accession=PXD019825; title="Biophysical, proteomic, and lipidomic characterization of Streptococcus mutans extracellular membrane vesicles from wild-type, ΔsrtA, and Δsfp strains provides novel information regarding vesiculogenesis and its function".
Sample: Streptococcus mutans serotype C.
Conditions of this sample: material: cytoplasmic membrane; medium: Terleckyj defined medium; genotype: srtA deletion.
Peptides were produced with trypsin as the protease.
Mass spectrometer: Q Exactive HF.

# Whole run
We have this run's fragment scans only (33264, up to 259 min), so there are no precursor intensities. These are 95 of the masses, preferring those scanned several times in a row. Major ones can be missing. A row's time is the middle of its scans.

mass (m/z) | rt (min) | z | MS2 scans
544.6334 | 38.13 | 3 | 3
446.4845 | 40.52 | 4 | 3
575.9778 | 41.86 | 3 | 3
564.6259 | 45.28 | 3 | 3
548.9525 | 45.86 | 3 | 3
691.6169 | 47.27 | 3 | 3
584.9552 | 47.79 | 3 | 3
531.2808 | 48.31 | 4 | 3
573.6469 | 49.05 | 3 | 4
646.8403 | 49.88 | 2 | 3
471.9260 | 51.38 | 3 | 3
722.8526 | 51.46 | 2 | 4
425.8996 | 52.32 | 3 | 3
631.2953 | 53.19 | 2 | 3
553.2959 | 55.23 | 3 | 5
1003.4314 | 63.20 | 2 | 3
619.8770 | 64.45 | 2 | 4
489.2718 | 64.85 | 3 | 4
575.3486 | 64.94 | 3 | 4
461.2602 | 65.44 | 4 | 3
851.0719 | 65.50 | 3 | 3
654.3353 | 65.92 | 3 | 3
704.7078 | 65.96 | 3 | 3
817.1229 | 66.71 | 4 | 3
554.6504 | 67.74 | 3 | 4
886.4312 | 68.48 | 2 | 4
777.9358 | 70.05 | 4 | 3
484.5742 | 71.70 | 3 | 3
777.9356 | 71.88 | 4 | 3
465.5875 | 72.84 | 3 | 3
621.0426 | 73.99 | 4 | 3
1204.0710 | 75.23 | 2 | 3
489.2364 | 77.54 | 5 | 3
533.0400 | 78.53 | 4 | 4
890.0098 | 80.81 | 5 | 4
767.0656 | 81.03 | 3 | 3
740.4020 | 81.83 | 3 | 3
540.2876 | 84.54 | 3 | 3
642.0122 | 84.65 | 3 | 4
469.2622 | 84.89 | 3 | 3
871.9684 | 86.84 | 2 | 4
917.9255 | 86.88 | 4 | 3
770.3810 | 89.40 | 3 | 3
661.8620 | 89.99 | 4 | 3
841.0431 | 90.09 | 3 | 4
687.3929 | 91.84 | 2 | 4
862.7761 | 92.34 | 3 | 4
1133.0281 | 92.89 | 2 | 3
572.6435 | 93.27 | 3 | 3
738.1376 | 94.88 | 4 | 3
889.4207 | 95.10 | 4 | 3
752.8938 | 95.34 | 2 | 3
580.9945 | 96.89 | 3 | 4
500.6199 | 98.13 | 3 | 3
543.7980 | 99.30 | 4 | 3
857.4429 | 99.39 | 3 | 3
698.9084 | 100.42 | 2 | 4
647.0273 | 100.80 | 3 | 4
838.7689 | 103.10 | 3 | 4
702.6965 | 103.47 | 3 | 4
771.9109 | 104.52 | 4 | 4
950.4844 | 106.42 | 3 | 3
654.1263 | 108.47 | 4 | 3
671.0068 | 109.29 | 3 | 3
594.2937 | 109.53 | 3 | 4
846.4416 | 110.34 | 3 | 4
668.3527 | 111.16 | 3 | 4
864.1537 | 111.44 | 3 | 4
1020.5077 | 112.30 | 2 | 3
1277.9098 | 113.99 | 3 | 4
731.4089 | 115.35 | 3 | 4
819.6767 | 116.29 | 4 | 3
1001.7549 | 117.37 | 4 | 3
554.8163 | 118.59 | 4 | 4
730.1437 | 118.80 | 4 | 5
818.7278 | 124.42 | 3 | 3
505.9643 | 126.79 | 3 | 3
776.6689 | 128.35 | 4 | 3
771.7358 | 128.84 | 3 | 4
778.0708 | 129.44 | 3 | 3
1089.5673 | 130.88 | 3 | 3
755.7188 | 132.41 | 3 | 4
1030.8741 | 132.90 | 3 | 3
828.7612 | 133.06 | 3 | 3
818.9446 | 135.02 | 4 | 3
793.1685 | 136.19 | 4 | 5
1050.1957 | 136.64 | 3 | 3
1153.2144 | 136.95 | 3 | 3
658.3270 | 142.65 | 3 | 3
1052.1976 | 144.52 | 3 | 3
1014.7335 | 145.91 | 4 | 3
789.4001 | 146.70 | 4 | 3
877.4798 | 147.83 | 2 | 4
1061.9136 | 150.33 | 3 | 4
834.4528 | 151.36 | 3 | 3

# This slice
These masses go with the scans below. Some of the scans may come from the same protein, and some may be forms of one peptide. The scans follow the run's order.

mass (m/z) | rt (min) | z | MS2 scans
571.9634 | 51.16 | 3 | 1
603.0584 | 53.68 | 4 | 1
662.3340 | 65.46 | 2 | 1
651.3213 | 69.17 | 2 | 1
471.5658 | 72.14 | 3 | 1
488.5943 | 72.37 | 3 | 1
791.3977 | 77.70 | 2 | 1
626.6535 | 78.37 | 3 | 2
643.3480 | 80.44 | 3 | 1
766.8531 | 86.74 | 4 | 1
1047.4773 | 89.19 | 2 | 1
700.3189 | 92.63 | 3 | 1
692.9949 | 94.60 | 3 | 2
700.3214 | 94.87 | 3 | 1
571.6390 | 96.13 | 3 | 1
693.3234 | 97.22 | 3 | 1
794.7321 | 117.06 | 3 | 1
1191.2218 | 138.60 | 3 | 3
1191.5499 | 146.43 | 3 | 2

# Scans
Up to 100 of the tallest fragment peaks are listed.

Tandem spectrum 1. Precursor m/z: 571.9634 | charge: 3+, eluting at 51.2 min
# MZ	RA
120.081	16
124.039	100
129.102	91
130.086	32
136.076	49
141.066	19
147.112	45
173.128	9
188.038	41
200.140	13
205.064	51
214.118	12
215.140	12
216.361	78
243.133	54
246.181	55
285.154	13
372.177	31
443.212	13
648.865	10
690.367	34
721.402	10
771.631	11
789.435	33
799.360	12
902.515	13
Assignment: GM[+15.9949]VNAVSHLVTVEDVK
Assignment confidence: strong
From: Large ribosomal subunit protein uL30 (rpmD, Q8DS30)
Fragment ions: 129.10 [y1-18], 130.09 [y1-17], 141.07 [b2-64], 147.11 [y1], 205.06 [b2], 246.18 [y2], 285.15 [int VNA], 443.21 [int VEDV], 648.87 [y12^2], 690.37 [y6], 789.44 [y7], 902.52 [y8]

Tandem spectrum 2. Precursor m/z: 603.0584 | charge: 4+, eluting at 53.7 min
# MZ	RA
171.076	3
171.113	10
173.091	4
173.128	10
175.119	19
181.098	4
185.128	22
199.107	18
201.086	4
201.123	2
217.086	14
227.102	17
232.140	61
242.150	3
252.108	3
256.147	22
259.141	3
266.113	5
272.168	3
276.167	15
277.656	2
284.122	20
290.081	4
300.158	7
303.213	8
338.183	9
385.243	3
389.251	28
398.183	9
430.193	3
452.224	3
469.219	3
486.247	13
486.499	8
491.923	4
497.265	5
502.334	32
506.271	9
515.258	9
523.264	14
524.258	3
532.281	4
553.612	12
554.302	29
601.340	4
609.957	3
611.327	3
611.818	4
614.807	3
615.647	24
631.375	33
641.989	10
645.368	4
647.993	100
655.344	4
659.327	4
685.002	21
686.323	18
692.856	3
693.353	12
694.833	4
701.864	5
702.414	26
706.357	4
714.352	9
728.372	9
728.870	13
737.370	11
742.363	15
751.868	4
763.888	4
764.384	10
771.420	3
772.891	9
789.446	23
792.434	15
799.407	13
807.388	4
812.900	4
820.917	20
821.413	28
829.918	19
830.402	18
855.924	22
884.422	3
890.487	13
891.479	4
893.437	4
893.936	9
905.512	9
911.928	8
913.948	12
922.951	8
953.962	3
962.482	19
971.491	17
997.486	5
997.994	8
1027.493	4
Assignment: AIGPEPWNAAYVEPSRRPADGR
Assignment confidence: very strong
From: Glycine--tRNA ligase alpha subunit (glyQ, Q8CWY6)
Fragment ions: 175.12 [y1], 185.13 [b2], 199.11 [int PE-28], 227.10 [int PE], 232.14 [y2], 242.15 [b3], 266.11 [int GPE-18], 284.12 [int GPE], 398.18 [int PWN], 469.22 [int PWNA], 491.92 [y13^3], 497.27 [y9-18^2], 506.27 [y9^2], 515.26 [y5], 553.61 [y15^3], 611.33 [y11-18^2], 611.82 [y11-17^2], 615.65 [y16^3], 647.99 [y17^3], 692.86 [y12-18^2], 693.35 [y12-17^2], 701.86 [y12^2], 728.37 [y13-18^2], 728.87 [y13-17^2], 737.37 [y13^2], 742.36 [y20^3], 763.89 [y14-18^2], 764.38 [y14-17^2], 772.89 [y14^2], 820.92 [y15-18^2], 821.41 [y15-17^2], 829.92 [y15^2], 913.95 [y16-18^2], 922.95 [y16^2], 962.48 [y17-18^2], 971.49 [y17^2], 1027.49 [y18-17^2]
Probable second peptide in the scan: GLELFINDKR, charge 2, m/z 602.84; its peaks: 171.11 [b2], 303.21 [y2], 532.28 [y4], 645.37 [y5], 792.43 [y6], 905.51 [y7]

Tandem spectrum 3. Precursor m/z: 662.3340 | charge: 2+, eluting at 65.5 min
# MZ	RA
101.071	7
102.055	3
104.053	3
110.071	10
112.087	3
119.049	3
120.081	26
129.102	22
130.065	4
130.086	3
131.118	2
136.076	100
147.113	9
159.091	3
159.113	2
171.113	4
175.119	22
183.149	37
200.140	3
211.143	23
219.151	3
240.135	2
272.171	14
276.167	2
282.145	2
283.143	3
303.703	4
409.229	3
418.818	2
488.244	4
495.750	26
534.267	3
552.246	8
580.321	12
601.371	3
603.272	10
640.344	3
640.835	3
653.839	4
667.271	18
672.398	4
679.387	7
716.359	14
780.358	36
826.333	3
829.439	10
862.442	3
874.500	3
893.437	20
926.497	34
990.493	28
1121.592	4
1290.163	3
Assignment: LGYPLLDEM[+15.9949]TR
Assignment confidence: very strong
From: Glycine--tRNA ligase alpha subunit (glyQ, Q8CWY6)
Fragment ions: 102.06 [Imm-E], 104.05 [Imm-M], 112.09 [Imm-R-17], 136.08 [Imm-Y], 171.11 [b2], 175.12 [y1], 183.15 [int PL-28], 211.14 [int PL], 276.17 [y2], 488.24 [y4-64], 495.75 [y8^2], 552.25 [y4], 603.27 [y5-64], 667.27 [y5], 716.36 [y6-64], 780.36 [y6], 829.44 [y7-64], 893.44 [y7], 926.50 [y8-64], 990.49 [y8]

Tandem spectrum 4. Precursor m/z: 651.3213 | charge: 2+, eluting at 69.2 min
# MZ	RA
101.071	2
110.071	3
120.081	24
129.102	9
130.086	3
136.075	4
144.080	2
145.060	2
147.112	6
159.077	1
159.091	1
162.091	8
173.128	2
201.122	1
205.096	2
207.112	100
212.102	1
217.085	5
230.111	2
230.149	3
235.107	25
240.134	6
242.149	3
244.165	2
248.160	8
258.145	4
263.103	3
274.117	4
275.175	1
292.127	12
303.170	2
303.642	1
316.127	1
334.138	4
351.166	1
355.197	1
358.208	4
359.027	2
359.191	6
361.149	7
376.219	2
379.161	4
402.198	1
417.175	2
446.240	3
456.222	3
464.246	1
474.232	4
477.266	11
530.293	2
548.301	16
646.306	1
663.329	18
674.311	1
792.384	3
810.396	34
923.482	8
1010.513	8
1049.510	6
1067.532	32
Assignment: SFGSLFDATQTK
Assignment confidence: very strong
From: Glyceraldehyde-3-phosphate dehydrogenase (gapC, Q8DVV3)
Fragment ions: 101.07 [Imm-Q], 120.08 [Imm-F], 129.10 [y1-18], 130.09 [y1-17], 145.06 [int GS], 147.11 [y1], 173.13 [int SL-28], 201.12 [int SL], 205.10 [int FG], 207.11 [a2], 212.10 [int TQ-18], 230.11 [int TQ], 230.15 [y2-18], 235.11 [b2], 240.13 [int GSL-18], 248.16 [y2], 258.15 [int GSL], 263.10 [int FD], 274.12 [b3-18], 292.13 [b3], 334.14 [int FDA], 351.17 [a4], 358.21 [y3-18], 359.19 [y3-17], 361.15 [b4-18], 376.22 [y3], 379.16 [b4], 402.20 [int ATQT], 474.23 [b5-18], 477.27 [y4], 530.29 [y5-18], 548.30 [y5], 646.31 [y6-17], 663.33 [y6], 792.38 [y7-18], 810.40 [y7], 923.48 [y8], 1010.51 [y9], 1067.53 [y10]

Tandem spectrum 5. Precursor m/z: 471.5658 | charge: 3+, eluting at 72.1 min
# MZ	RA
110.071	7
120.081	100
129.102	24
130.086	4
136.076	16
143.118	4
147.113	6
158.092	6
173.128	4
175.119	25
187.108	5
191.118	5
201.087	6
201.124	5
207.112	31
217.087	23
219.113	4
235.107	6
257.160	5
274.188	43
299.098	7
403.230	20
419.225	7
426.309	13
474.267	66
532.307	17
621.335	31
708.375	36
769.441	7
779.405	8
Assignment: VDNSFAASFAEVR
Assignment confidence: very strong
From: VOC domain-containing protein (SMU_1681c, Q8DSS8)
Fragment ions: 120.08 [Imm-F], 158.09 [y1-17], 175.12 [y1], 187.11 [a2], 191.12 [int FA-28], 201.09 [int AE], 207.11 [int SF-28], 219.11 [int FA], 235.11 [int SF], 257.16 [y2-17], 274.19 [y2], 403.23 [y3], 474.27 [y4], 621.34 [y5], 779.41 [y7]
Probable second peptide in the scan: KAILIDDILNTGK, charge 3, m/z 471.95; its peaks: 147.11 [y1], 419.23 [y4], 426.31 [b4], 532.31 [y5], 769.44 [b7]

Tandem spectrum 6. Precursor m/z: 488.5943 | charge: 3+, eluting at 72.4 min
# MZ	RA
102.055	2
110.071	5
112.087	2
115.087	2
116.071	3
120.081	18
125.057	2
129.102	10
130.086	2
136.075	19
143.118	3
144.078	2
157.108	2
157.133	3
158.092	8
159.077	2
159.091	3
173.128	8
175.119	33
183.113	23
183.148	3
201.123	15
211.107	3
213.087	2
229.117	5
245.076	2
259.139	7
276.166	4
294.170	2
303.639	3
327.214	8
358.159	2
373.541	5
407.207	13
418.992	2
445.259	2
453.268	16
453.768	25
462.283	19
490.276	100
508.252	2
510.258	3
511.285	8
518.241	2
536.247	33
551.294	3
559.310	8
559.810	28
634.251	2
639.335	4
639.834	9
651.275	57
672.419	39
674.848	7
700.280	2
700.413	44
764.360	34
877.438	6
Assignment: RLGYPLLDEMTR
Assignment confidence: very strong
From: Glycine--tRNA ligase alpha subunit (glyQ, Q8CWY6)
Fragment ions: 102.06 [Imm-E], 112.09 [Imm-R-17], 136.08 [Imm-Y], 157.11 [y1-18], 158.09 [y1-17], 175.12 [y1], 201.12 [int LD-28], 229.12 [int LD], 245.08 [int DE], 259.14 [y2-17], 276.17 [y2], 294.17 [b5^2], 327.21 [b3], 358.16 [int LDE], 407.21 [y3], 462.28 [a4], 490.28 [b4], 518.24 [y4-18], 536.25 [y4], 634.25 [y5-17], 651.28 [y5], 672.42 [a6], 700.41 [b6], 764.36 [y6], 877.44 [y7]

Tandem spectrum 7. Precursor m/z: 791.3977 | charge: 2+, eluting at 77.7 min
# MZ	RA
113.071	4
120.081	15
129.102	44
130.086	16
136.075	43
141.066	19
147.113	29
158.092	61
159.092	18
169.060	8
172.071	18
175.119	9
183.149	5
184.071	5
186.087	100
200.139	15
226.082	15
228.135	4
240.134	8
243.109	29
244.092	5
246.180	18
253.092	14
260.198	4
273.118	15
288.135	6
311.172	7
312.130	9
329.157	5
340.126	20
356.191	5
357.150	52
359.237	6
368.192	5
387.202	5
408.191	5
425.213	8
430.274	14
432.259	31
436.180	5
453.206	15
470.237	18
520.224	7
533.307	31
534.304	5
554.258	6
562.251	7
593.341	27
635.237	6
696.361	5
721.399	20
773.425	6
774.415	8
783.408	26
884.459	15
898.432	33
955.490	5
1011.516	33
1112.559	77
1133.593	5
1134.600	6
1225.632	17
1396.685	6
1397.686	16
Assignment: NAGNITLDSYTWVK
Assignment confidence: very strong
From: DUF3862 domain-containing protein (SMU_1196c, Q8DTX1)
Fragment ions: 129.10 [y1-18], 130.09 [y1-17], 136.08 [Imm-Y], 147.11 [y1], 158.09 [a2], 159.09 [Imm-W], 169.06 [b2-17], 172.07 [int GN], 186.09 [b2], 200.14 [int NI-28], 226.08 [b3-17], 228.14 [int NI], 243.11 [b3], 246.18 [y2], 288.14 [int TW], 329.16 [a4], 340.13 [b4-17], 356.19 [int AGNI], 357.15 [b4], 387.20 [int TWV], 432.26 [y3], 453.21 [b5-17], 470.24 [b5], 533.31 [y4], 554.26 [b6-17], 696.36 [y5], 783.41 [y6], 898.43 [y7], 1011.52 [y8], 1112.56 [y9], 1225.63 [y10]

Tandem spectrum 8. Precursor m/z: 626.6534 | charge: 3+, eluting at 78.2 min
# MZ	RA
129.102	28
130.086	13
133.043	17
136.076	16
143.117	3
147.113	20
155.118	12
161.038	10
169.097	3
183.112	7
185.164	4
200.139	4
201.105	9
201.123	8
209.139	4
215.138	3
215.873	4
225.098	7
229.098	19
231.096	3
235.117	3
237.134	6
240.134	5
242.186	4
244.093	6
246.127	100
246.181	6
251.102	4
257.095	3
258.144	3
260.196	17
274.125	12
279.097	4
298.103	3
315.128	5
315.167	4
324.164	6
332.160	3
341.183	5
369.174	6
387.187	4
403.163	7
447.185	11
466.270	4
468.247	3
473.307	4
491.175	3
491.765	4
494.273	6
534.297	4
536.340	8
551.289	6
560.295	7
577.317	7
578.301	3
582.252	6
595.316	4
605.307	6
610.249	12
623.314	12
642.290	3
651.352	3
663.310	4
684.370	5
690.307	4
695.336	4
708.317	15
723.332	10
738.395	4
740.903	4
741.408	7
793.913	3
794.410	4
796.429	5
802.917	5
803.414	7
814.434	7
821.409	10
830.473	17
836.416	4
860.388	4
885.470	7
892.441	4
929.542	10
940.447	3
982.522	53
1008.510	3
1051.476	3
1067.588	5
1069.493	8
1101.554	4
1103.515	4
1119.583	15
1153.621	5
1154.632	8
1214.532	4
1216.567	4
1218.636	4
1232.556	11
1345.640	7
Assignment: C[+57.0215]LEGSLVHPAYDYILK
Assignment confidence: very strong
From: Glycine--tRNA ligase alpha subunit (glyQ, Q8CWY6)
Fragment ions: 129.10 [y1-18], 130.09 [y1-17], 133.04 [a1], 136.08 [Imm-Y], 147.11 [y1], 169.10 [int PA], 183.11 [int SL-18], 201.12 [int SL], 209.14 [int VH-28], 235.12 [int HP], 237.13 [int VH], 240.13 [int GSL-18], 242.19 [y2-18], 246.13 [a2], 251.10 [int YD-28], 258.14 [int GSL], 260.20 [y2], 279.10 [int YD], 332.16 [int PAY], 387.19 [int LEGS], 403.16 [b3], 447.19 [int PAYD], 491.77 [y8^2], 536.34 [y4], 551.29 [y9-18^2], 560.30 [y9^2], 610.25 [int PAYDY], 642.29 [b6-18], 723.33 [int PAYDYI], 738.40 [y13^2], 793.91 [y14-18^2], 794.41 [y14-17^2], 796.43 [y6-18], 802.92 [y14^2], 803.41 [y14^2+i], 814.43 [y6], 885.47 [y7], 982.52 [y8], 1119.58 [y9]
Probable second peptide in the scan: AKDYTELAQDIVSHVGGKDNIVK, charge 4, m/z 625.83; its peaks: 200.14 [b2], 246.18 [y2], 315.17 [b3], 473.31 [y4], 708.32 [b6], 830.47 [y8], 892.44 [b8], 929.54 [y9]

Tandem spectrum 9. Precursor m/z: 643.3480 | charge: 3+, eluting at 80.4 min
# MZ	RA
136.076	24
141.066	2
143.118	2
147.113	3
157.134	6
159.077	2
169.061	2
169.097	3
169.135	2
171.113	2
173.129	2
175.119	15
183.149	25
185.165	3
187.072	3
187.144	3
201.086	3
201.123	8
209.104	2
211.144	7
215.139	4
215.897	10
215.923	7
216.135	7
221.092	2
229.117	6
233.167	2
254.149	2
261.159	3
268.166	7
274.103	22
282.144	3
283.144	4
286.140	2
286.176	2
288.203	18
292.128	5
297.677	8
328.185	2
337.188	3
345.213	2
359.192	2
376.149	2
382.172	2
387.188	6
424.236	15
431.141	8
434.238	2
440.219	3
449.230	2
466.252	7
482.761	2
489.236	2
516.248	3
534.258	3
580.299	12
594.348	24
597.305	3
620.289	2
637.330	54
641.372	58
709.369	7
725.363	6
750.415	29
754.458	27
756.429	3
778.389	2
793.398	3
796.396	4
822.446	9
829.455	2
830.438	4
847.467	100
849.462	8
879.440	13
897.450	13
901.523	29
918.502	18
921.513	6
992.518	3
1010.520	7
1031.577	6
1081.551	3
Assignment: SKAFYQATLAPLGYELR
Assignment confidence: very strong
From: VOC domain-containing protein (SMU_1681c, Q8DSS8)
Fragment ions: 136.08 [Imm-Y], 143.12 [int LG-28], 169.10 [int AP], 171.11 [int LG], 175.12 [y1], 183.15 [int PL-28], 187.14 [int TL-28], 211.14 [int PL], 215.14 [int TL], 216.14 [b2], 221.09 [int GY], 268.17 [int PLG], 282.14 [y4-17^2], 286.18 [int ATL], 288.20 [y2], 292.13 [int YQ], 424.24 [y7^2], 434.24 [b4], 440.22 [b8-18^2], 449.23 [b8^2], 580.30 [y4], 597.31 [b5], 637.33 [y5], 725.36 [b6], 750.42 [y6], 778.39 [b7-18], 796.40 [b7], 829.46 [y7-18], 830.44 [y7-17], 847.47 [y7], 879.44 [b8-18], 897.45 [b8], 918.50 [y8], 992.52 [b9-18], 1010.52 [b9], 1031.58 [y9], 1081.55 [b10]

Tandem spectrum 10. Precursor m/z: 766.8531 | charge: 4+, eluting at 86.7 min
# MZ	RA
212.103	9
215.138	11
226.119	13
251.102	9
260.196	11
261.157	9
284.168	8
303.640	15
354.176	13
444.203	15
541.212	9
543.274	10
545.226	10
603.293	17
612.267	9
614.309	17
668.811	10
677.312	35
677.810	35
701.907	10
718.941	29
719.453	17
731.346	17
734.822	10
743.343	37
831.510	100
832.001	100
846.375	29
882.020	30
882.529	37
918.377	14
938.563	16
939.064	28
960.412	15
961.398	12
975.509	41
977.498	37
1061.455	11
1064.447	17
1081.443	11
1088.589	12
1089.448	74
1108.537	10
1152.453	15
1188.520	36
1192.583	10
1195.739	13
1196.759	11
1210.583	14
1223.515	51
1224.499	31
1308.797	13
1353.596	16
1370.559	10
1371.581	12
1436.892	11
Assignment: ENYHPNYYAAFLIDPDGNNIEAVC[+57.0215]HK
Assignment confidence: strong
From: VOC domain-containing protein (SMU_1681c, Q8DSS8)
Fragment ions: 284.17 [y2], 444.20 [y3], 541.21 [b8^2], 543.27 [y4], 612.27 [b10^2], 614.31 [y5], 668.81 [y12-17^2], 677.31 [y12^2], 677.81 [y12^2+i], 734.82 [y13^2], 743.34 [y6], 918.38 [b7], 1081.44 [b8], 1152.45 [b9], 1223.52 [b10], 1353.60 [y12], 1370.56 [b11]

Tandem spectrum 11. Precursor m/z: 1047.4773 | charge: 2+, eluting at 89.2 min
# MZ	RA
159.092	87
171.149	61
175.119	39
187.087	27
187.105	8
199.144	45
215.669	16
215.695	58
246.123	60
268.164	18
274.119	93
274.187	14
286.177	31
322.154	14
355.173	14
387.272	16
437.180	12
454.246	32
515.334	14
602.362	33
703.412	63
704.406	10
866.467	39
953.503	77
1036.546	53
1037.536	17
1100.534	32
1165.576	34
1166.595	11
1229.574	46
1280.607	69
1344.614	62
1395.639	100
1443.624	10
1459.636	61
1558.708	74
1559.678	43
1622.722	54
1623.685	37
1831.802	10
Assignment: VVSWYDN[+0.9840]EM[+15.9949]SYTSQLVR
Assignment confidence: very strong
From: Glyceraldehyde-3-phosphate dehydrogenase (gapC, Q8DVV3)
Fragment ions: 159.09 [Imm-W], 171.15 [a2], 175.12 [y1], 199.14 [b2], 246.12 [int SW-28], 268.16 [b3-18], 274.12 [int SW], 274.19 [y2], 286.18 [b3], 387.27 [y3], 437.18 [int SWY], 454.25 [b4-18], 515.33 [y4], 602.36 [y5], 703.41 [y6], 866.47 [y7], 953.50 [y8], 1036.55 [y9-64], 1100.53 [y9], 1229.57 [y10], 1280.61 [y11-64], 1344.61 [y11], 1395.64 [y12-64], 1459.64 [y12], 1558.71 [y13-64], 1622.72 [y13], 1831.80 [y15-64]

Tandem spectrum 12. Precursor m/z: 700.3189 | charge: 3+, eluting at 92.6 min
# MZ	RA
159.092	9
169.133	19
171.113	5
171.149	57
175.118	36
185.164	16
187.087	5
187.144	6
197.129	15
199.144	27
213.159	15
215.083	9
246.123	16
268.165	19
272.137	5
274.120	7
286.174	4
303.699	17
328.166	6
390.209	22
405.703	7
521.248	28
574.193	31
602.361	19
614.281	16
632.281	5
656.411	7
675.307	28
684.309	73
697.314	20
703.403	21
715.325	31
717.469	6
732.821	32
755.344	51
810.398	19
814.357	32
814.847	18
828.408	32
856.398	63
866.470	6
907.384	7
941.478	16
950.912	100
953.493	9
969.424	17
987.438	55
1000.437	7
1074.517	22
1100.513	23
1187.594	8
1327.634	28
Relative to scan 11, the neutral mass is about 4.99 Da heavier. Recurring here: scan 11's b2, b3, y1, y5, y6, y7 and y8.
Assignment: VVSWYDNEMSYTSQLVR, carrying a sodium ion in place of a proton (+21.982 Da) at an undetermined site
Assignment confidence: strong
From: Glyceraldehyde-3-phosphate dehydrogenase (gapC, Q8DVV3)
Fragment ions: 159.09 [Imm-W], 171.15 [a2], 175.12 [y1], 199.14 [b2], 268.17 [b3-18], 286.17 [b3], 602.36 [y5], 675.31 [y11^2], 703.40 [y6], 732.82 [y12^2], 814.36 [y13^2], 866.47 [y7], 907.38 [y14^2], 950.91 [y15^2], 953.49 [y8], 1000.44 [y16^2]

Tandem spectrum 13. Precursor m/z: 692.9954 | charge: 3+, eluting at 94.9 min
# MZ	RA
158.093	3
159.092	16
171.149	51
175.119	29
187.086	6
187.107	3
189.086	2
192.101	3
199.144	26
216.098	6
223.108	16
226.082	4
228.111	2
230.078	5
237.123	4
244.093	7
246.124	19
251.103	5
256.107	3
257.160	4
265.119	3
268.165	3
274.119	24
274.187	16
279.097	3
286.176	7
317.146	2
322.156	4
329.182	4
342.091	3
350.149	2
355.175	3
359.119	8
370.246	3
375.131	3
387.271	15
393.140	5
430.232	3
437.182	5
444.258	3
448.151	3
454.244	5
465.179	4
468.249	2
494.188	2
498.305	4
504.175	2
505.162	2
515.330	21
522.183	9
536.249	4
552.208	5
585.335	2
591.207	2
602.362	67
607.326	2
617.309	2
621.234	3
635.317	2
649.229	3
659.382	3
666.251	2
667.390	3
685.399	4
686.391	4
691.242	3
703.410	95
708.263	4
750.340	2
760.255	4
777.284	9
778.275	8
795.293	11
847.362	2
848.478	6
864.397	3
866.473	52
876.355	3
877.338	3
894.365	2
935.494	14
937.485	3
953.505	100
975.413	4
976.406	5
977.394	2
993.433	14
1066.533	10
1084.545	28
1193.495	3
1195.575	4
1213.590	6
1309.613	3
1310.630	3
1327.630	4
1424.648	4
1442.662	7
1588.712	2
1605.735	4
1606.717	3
Compared with scan 12, the neutral mass is about 21.97 Da lighter. Shared peaks include that scan's b2, b3, y1, y5, y6, y7 and y8.
Assignment: VVSWYDNEMSYTSQLVR
Assignment confidence: very strong
From: Glyceraldehyde-3-phosphate dehydrogenase (gapC, Q8DVV3)
Fragment ions: 158.09 [y1-17], 159.09 [Imm-W], 171.15 [a2], 175.12 [y1], 187.11 [int VS], 189.09 [int TS], 199.14 [b2], 216.10 [int SQ], 223.11 [int SY-28], 226.08 [int NE-18], 230.08 [int DN], 237.12 [int YT-28], 244.09 [int NE], 246.12 [int SW-28], 251.10 [int SY], 256.11 [int SW-18], 257.16 [y2-17], 265.12 [int YT], 268.17 [b3-18], 274.12 [int SW], 274.19 [y2], 279.10 [int YD], 286.18 [b3], 317.15 [int TSQ], 322.16 [int WY-28], 329.18 [int SQL], 350.15 [int WY], 359.12 [int DNE], 370.25 [y3-17], 375.13 [int NEM], 387.27 [y3], 393.14 [int YDN], 430.23 [int TSQL], 437.18 [int SWY], 454.24 [b4-18], 465.18 [int WYD], 468.25 [y8-18^2], 498.31 [y4-17], 515.33 [y4], 522.18 [int YDNE], 536.25 [int VSWY], 552.21 [int SWYD], 585.34 [y5-17], 602.36 [y5], 607.33 [a5], 617.31 [b5-18], 635.32 [b5], 685.40 [y6-18], 703.41 [y6], 750.34 [b6], 847.36 [b7-17], 864.40 [b7], 866.47 [y7], 935.49 [y8-18], 953.51 [y8], 975.41 [b8-18], 976.41 [b8-17], 993.43 [b8], 1066.53 [y9-18], 1084.55 [y9], 1193.50 [b10-18], 1195.58 [y10-18], 1213.59 [y10], 1309.61 [y11-18], 1327.63 [y11], 1424.65 [y12-18], 1442.66 [y12], 1605.74 [y13]

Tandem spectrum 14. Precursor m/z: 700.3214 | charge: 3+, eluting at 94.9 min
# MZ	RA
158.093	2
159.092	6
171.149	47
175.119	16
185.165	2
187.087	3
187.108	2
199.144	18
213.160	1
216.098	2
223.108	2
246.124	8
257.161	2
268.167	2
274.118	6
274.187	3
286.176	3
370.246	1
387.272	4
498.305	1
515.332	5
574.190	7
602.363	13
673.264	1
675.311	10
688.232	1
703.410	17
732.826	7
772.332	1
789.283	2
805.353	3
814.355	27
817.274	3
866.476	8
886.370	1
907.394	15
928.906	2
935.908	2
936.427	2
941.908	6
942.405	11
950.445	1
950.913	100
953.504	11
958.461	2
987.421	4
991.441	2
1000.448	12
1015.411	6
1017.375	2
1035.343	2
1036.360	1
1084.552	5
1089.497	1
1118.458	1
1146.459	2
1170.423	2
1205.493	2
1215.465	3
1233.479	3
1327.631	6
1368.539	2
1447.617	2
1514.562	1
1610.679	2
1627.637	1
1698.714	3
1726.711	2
The same precursor as scan 12, but 2 min later. A modification may sit on another residue here, which would move the fragments between the two sites. The peaks in common include that scan's y6, y7, y8, y12^2, y13^2, y14^2, y15^2 and y16^2.
Assignment: VVSWYDNEMSYTSQLVR, carrying a sodium ion in place of a proton (+21.982 Da) at an undetermined site
Assignment confidence: strong
From: Glyceraldehyde-3-phosphate dehydrogenase (gapC, Q8DVV3)
Fragment ions: 158.09 [y1-17], 159.09 [Imm-W], 171.15 [a2], 175.12 [y1], 185.17 [int LV-28], 187.11 [int VS], 199.14 [b2], 213.16 [int LV], 216.10 [int SQ], 246.12 [int SW-28], 257.16 [y2-17], 268.17 [b3-18], 274.12 [int SW], 274.19 [y2], 286.18 [b3], 370.25 [y3-17], 387.27 [y3], 498.31 [y4-17], 515.33 [y4], 574.19 [int SWYD[+21.9819]], 602.36 [y5], 703.41 [y6], 732.83 [y12^2], 772.33 [b6], 805.35 [y13-18^2], 814.36 [y13^2], 866.48 [y7], 886.37 [b7], 907.39 [y14^2], 941.91 [y15-18^2], 942.41 [y15-17^2], 950.91 [y15^2], 953.50 [y8], 987.42 [a8], 991.44 [y16-18^2], 1000.45 [y16^2], 1015.41 [b8], 1084.55 [y9], 1118.46 [a9], 1146.46 [b9], 1205.49 [a10], 1215.47 [b10-18], 1233.48 [b10], 1327.63 [y11], 1447.62 [y12-17], 1610.68 [y13-17]

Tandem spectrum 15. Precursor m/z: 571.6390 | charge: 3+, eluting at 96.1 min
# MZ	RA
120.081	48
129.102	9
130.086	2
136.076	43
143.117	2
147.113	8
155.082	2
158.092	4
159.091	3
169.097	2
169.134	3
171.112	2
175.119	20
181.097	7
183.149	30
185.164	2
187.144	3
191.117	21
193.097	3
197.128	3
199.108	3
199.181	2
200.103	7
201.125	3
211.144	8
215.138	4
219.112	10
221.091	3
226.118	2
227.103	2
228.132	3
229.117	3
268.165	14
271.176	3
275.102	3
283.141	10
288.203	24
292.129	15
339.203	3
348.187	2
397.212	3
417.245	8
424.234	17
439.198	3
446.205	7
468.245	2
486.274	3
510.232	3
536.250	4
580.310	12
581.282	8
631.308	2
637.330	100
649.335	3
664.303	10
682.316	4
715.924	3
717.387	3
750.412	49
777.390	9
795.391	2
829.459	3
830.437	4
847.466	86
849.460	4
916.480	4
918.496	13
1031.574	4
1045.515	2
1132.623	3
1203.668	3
Compared with scan 9, this peptide measures about 215.13 Da lighter. Shared peaks include scan 9's y2, y4, y5, y6, y7, y7^2, y8 and y9. Shifted by that mass: scan 9's b4 to 219.11 (b2 here), b6 to 510.23 (b4 here), b7 to 581.28 (b5 here), b8 to 682.32 (b6 here), b9 to 795.39 (b7 here).
Assignment: AFYQATLAPLGYELR
Assignment confidence: very strong
From: VOC domain-containing protein (SMU_1681c, Q8DSS8)
Fragment ions: 120.08 [Imm-F], 136.08 [Imm-Y], 143.12 [int LG-28], 158.09 [y1-17], 169.10 [int AP], 171.11 [int LG], 175.12 [y1], 183.15 [int PL-28], 187.14 [int TL-28], 191.12 [a2], 193.10 [int GY-28], 197.13 [int TL-18], 200.10 [int QA], 211.14 [int PL], 215.14 [int TL], 219.11 [b2], 221.09 [int GY], 268.17 [int PLG], 271.18 [y2-17], 288.20 [y2], 292.13 [int YQ], 339.20 [int APLG], 417.25 [y3], 424.23 [y7^2], 439.20 [int FYQ], 510.23 [b4], 580.31 [y4], 581.28 [b5], 637.33 [y5], 664.30 [b6-18], 682.32 [b6], 750.41 [y6], 777.39 [b7-18], 795.39 [b7], 829.46 [y7-18], 830.44 [y7-17], 847.47 [y7], 918.50 [y8], 1031.57 [y9], 1132.62 [y10], 1203.67 [y11]

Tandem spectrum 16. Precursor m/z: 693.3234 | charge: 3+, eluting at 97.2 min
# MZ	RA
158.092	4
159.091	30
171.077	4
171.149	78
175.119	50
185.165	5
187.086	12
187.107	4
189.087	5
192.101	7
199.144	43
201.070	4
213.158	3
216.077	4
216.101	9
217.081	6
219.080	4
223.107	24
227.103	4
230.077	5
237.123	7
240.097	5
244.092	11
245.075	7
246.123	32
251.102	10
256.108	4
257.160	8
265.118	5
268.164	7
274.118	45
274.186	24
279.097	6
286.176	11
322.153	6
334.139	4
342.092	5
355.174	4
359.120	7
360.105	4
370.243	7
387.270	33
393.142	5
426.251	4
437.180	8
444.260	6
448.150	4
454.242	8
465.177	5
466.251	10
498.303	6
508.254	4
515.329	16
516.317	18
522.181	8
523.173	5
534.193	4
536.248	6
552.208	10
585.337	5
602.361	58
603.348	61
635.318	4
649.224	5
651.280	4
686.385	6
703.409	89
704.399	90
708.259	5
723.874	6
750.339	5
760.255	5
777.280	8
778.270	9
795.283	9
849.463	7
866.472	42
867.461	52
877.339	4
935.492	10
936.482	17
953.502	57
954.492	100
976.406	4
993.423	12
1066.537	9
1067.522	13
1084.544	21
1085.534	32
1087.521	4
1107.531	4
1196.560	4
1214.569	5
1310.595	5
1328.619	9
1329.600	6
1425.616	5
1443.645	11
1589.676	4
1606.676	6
Assignment: VVSWYDN[+0.9840]EMSYTSQLVR
Assignment confidence: weak
Not ruled out: VVSWYDNEMSYTSQLVR via the M+1 peak [very weak]; VVSWYDNEMSYTSQ[+0.9840]LVR [very weak]
From: Glyceraldehyde-3-phosphate dehydrogenase (gapC, Q8DVV3), if the peptide is right
Fragment ions (first sequence): 158.09 [y1-17], 159.09 [Imm-W], 171.08 [int TS-18], 171.15 [a2], 175.12 [y1], 185.17 [int LV-28], 187.11 [int VS], 189.09 [int TS], 199.14 [b2], 201.07 [int MS-18], 213.16 [int LV], 217.08 [int N[+0.9840]E-28], 219.08 [int MS], 223.11 [int SY-28], 237.12 [int YT-28], 245.08 [int N[+0.9840]E], 246.12 [int SW-28], 251.10 [int SY], 256.11 [int SW-18], 257.16 [y2-17], 265.12 [int YT], 268.16 [b3-18], 274.12 [int SW], 274.19 [y2], 279.10 [int YD], 286.18 [b3], 342.09 [int DN[+0.9840]E-18], 360.11 [int DN[+0.9840]E], 370.24 [y3-17], 387.27 [y3], 437.18 [int SWY], 454.24 [b4-18], 465.18 [int WYD], 498.30 [y4-17], 515.33 [y4], 536.25 [int VSWY], 552.21 [int SWYD], 585.34 [y5-17], 602.36 [y5], 635.32 [b5], 686.39 [y6-17], 703.41 [y6], 750.34 [b6], 866.47 [y7], 935.49 [y8-18], 936.48 [y8-17], 953.50 [y8], 976.41 [b8-18], 1066.54 [y9-18], 1067.52 [y9-17], 1084.54 [y9], 1196.56 [y10-17], 1310.60 [y11-18], 1328.62 [y11], 1425.62 [y12-18], 1443.65 [y12], 1589.68 [y13-17]

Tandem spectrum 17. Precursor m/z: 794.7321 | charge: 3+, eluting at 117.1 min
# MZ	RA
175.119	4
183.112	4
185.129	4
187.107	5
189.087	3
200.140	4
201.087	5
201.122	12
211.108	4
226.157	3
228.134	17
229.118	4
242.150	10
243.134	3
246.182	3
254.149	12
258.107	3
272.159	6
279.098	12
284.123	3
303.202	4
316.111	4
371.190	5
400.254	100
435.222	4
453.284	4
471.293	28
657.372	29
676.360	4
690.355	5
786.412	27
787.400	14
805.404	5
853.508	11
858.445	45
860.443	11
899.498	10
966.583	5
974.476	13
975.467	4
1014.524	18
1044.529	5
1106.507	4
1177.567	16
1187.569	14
Assignment: LASYIQEVDSVYDIEWAPGVK
Assignment confidence: very strong
From: Glycine--tRNA ligase alpha subunit (glyQ, Q8CWY6)
Fragment ions: 185.13 [b2], 187.11 [int SV], 201.12 [int EV-28], 211.11 [int EV-18], 229.12 [int EV], 242.15 [int IQ], 243.13 [int IE], 246.18 [y2], 254.15 [b3-18], 258.11 [int QE], 272.16 [b3], 279.10 [int YD], 303.20 [y3], 371.19 [int IQE], 400.25 [y4], 435.22 [b4], 471.29 [y5], 657.37 [y6], 676.36 [b6], 786.41 [y7], 787.40 [b7-18], 805.40 [b7], 899.50 [y8], 974.48 [y17^2], 1014.52 [y9], 1177.57 [y10]

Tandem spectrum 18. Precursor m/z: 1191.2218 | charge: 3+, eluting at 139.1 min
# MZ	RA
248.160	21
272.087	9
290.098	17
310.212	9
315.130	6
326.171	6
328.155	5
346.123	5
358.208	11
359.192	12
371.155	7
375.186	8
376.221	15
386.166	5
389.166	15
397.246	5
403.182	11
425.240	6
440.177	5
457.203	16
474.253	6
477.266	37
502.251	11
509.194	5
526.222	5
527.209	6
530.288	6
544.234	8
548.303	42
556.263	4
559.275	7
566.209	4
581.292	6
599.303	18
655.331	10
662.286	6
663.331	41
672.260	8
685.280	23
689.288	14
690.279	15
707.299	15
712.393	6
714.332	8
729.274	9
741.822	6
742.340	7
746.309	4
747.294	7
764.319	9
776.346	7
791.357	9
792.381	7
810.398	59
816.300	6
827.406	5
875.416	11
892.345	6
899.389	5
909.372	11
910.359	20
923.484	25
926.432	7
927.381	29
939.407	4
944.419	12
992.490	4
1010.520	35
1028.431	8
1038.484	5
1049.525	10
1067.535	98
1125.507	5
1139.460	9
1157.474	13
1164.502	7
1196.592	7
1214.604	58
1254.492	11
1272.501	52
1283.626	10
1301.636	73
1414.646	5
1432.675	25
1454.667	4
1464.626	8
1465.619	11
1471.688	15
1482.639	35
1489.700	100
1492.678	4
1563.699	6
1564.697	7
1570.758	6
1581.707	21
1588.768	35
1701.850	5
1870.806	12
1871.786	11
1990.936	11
Relative to scan 4, the neutral mass is about 2270.02 Da heavier. Shared peaks include scan 4's y3, y4, y5, y6, y7, y8, y9 and y10.
Assignment: AAANESYGYTEDPIVSSDIVGMSFGSLFDATQTK
Assignment confidence: very strong
From: Glyceraldehyde-3-phosphate dehydrogenase (gapC, Q8DVV3)
Fragment ions: 248.16 [y2], 272.09 [int SSD-18], 290.10 [int SSD], 310.21 [int PIV], 315.13 [int ANE], 326.17 [int DPI], 346.12 [int TED], 358.21 [y3-18], 359.19 [y3-17], 376.22 [y3], 386.17 [int AANE], 389.17 [int VSSD], 397.25 [int PIVS], 403.18 [int SSDI], 425.24 [int DPIV], 440.18 [b5-17], 457.20 [b5], 477.27 [y4], 526.22 [b6-18], 527.21 [b6-17], 530.29 [y5-18], 544.23 [b6], 548.30 [y5], 599.30 [int PIVSSD], 663.33 [y6], 689.29 [b7-18], 707.30 [b7], 746.31 [b8-18], 747.29 [b8-17], 764.32 [b8], 792.38 [y7-18], 810.40 [y7], 899.39 [a9], 909.37 [b9-18], 910.36 [b9-17], 923.48 [y8], 927.38 [b9], 1010.52 [y9], 1028.43 [b10], 1049.53 [y10-18], 1067.54 [y10], 1139.46 [b11-18], 1157.47 [b11], 1196.59 [y11-18], 1214.60 [y11], 1254.49 [b12-18], 1272.50 [b12], 1283.63 [y12-18], 1301.64 [y12], 1432.68 [y13], 1464.63 [b14-18], 1465.62 [b14-17], 1471.69 [y14-18], 1482.64 [b14], 1489.70 [y14], 1563.70 [b15-18], 1564.70 [b15-18+i], 1570.76 [y15-18], 1581.71 [b15], 1588.77 [y15], 1701.85 [y16], 1870.81 [b18], 1990.94 [y19]

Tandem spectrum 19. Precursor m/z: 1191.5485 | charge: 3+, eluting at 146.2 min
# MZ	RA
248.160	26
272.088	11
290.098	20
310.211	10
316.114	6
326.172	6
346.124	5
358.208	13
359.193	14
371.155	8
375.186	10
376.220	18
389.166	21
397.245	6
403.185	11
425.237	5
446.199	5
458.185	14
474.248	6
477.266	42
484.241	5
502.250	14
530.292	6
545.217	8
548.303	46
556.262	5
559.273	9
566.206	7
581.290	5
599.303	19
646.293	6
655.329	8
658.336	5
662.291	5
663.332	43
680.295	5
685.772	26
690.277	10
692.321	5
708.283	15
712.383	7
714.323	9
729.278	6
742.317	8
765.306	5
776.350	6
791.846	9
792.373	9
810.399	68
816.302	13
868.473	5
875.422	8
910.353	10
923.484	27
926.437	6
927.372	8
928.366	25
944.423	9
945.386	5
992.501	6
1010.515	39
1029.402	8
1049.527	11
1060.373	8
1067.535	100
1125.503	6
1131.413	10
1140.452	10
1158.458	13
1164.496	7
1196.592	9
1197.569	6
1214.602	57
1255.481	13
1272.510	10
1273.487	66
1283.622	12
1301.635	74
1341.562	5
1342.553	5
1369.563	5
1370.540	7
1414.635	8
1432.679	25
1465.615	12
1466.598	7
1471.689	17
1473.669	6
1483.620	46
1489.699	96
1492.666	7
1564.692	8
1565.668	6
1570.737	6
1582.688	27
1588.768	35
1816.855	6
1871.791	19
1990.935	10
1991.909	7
Relative to scan 18, this peptide measures about 0.98 Da heavier. The peaks in common include scan 18's y9, y10, y11, y12, y13, y14, y15 and y19. Moved by the same mass: scan 18's b5 to 458.19, b6 to 545.22, b7 to 708.28, b8 to 765.31, b9 to 928.37.
Assignment: AAAN[+0.9840]ESYGYTEDPIVSSDIVGMSFGSLFDATQTK
Assignment confidence: strong
From: Glyceraldehyde-3-phosphate dehydrogenase (gapC, Q8DVV3)
Fragment ions: 248.16 [y2], 272.09 [int SSD-18], 290.10 [int SSD], 310.21 [int PIV], 316.11 [int AN[+0.9840]E], 326.17 [int DPI], 346.12 [int TED], 358.21 [y3-18], 359.19 [y3-17], 376.22 [y3], 389.17 [int VSSD], 397.25 [int PIVS], 403.19 [int SSDI], 425.24 [int DPIV], 458.19 [b5], 477.27 [y4], 530.29 [y5-18], 545.22 [b6], 548.30 [y5], 599.30 [int PIVSSD], 663.33 [y6], 690.28 [b7-18], 708.28 [b7], 765.31 [b8], 810.40 [y7], 910.35 [b9-18], 923.48 [y8], 928.37 [b9], 992.50 [y9-18], 1010.52 [y9], 1049.53 [y10-18], 1067.54 [y10], 1140.45 [b11-18], 1158.46 [b11], 1196.59 [y11-18], 1197.57 [y11-17], 1214.60 [y11], 1255.48 [b12-18], 1273.49 [b12], 1283.62 [y12-18], 1301.64 [y12], 1370.54 [b13], 1432.68 [y13], 1465.62 [b14-18], 1466.60 [b14-17], 1471.69 [y14-18], 1483.62 [b14], 1489.70 [y14], 1564.69 [b15-18], 1565.67 [b15-17], 1582.69 [b15], 1588.77 [y15], 1871.79 [b18], 1990.94 [y19]

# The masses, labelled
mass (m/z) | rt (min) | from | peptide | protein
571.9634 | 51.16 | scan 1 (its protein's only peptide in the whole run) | GM[+15.9949]VNAVSHLVTVEDVK | rpmD (rests on one peptide)
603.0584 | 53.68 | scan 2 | AIGPEPWNAAYVEPSRRPADGR | glyQ
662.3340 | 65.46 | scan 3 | LGYPLLDEM[+15.9949]TR | glyQ
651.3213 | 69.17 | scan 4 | SFGSLFDATQTK | gapC
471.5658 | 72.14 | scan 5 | VDNSFAASFAEVR | VOC domain-containing protein (Q8DSS8)
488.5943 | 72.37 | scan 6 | RLGYPLLDEMTR | glyQ
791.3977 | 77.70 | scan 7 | NAGNITLDSYTWVK | DUF3862 domain-containing protein (Q8DTX1)
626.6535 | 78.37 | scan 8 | C[+57.0215]LEGSLVHPAYDYILK | glyQ
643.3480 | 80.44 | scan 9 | SKAFYQATLAPLGYELR | VOC domain-containing protein (Q8DSS8)
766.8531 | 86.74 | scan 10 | ENYHPNYYAAFLIDPDGNNIEAVC[+57.0215]HK | VOC domain-containing protein (Q8DSS8)
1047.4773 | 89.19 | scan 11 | VVSWYDN[+0.9840]EM[+15.9949]SYTSQLVR | gapC
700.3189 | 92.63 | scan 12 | VVSWYDNEMSYTSQLVR with a sodium ion in place of a proton (+21.982 Da); the site is not settled | gapC
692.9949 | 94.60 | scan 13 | VVSWYDNEMSYTSQLVR | gapC
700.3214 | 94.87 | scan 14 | VVSWYDNEMSYTSQLVR with a sodium ion in place of a proton (+21.982 Da) (unlocalised) | gapC
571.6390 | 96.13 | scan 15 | AFYQATLAPLGYELR | VOC domain-containing protein (Q8DSS8)
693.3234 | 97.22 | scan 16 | VVSWYDN[+0.9840]EMSYTSQLVR (only a guess) | gapC, if the peptide is right
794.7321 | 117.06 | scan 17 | LASYIQEVDSVYDIEWAPGVK | glyQ
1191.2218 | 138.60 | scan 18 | AAANESYGYTEDPIVSSDIVGMSFGSLFDATQTK | gapC
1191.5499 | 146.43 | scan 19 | AAAN[+0.9840]ESYGYTEDPIVSSDIVGMSFGSLFDATQTK | gapC

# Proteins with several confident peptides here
- Scans 2, 3, 6, 8 and 17: 5 peptides of Glycine--tRNA ligase alpha subunit (glyQ, Q8CWY6). These scans cover residues 46-67, 168-188, 227-242 and 285-296 of its 305 residues.
- Scans 4, 11, 12, 13, 14, 18 and 19: 3 peptides of Glyceraldehyde-3-phosphate dehydrogenase (gapC, Q8DVV3). These scans cover residues 266-299 and 311-327 of its 337 residues. Scan 16 may belong here too.
- Scans 5, 9, 10 and 15: 4 peptides of VOC domain-containing protein (SMU_1681c, Q8DSS8). These scans cover residues 15-44 and 97-122 of its 124 residues.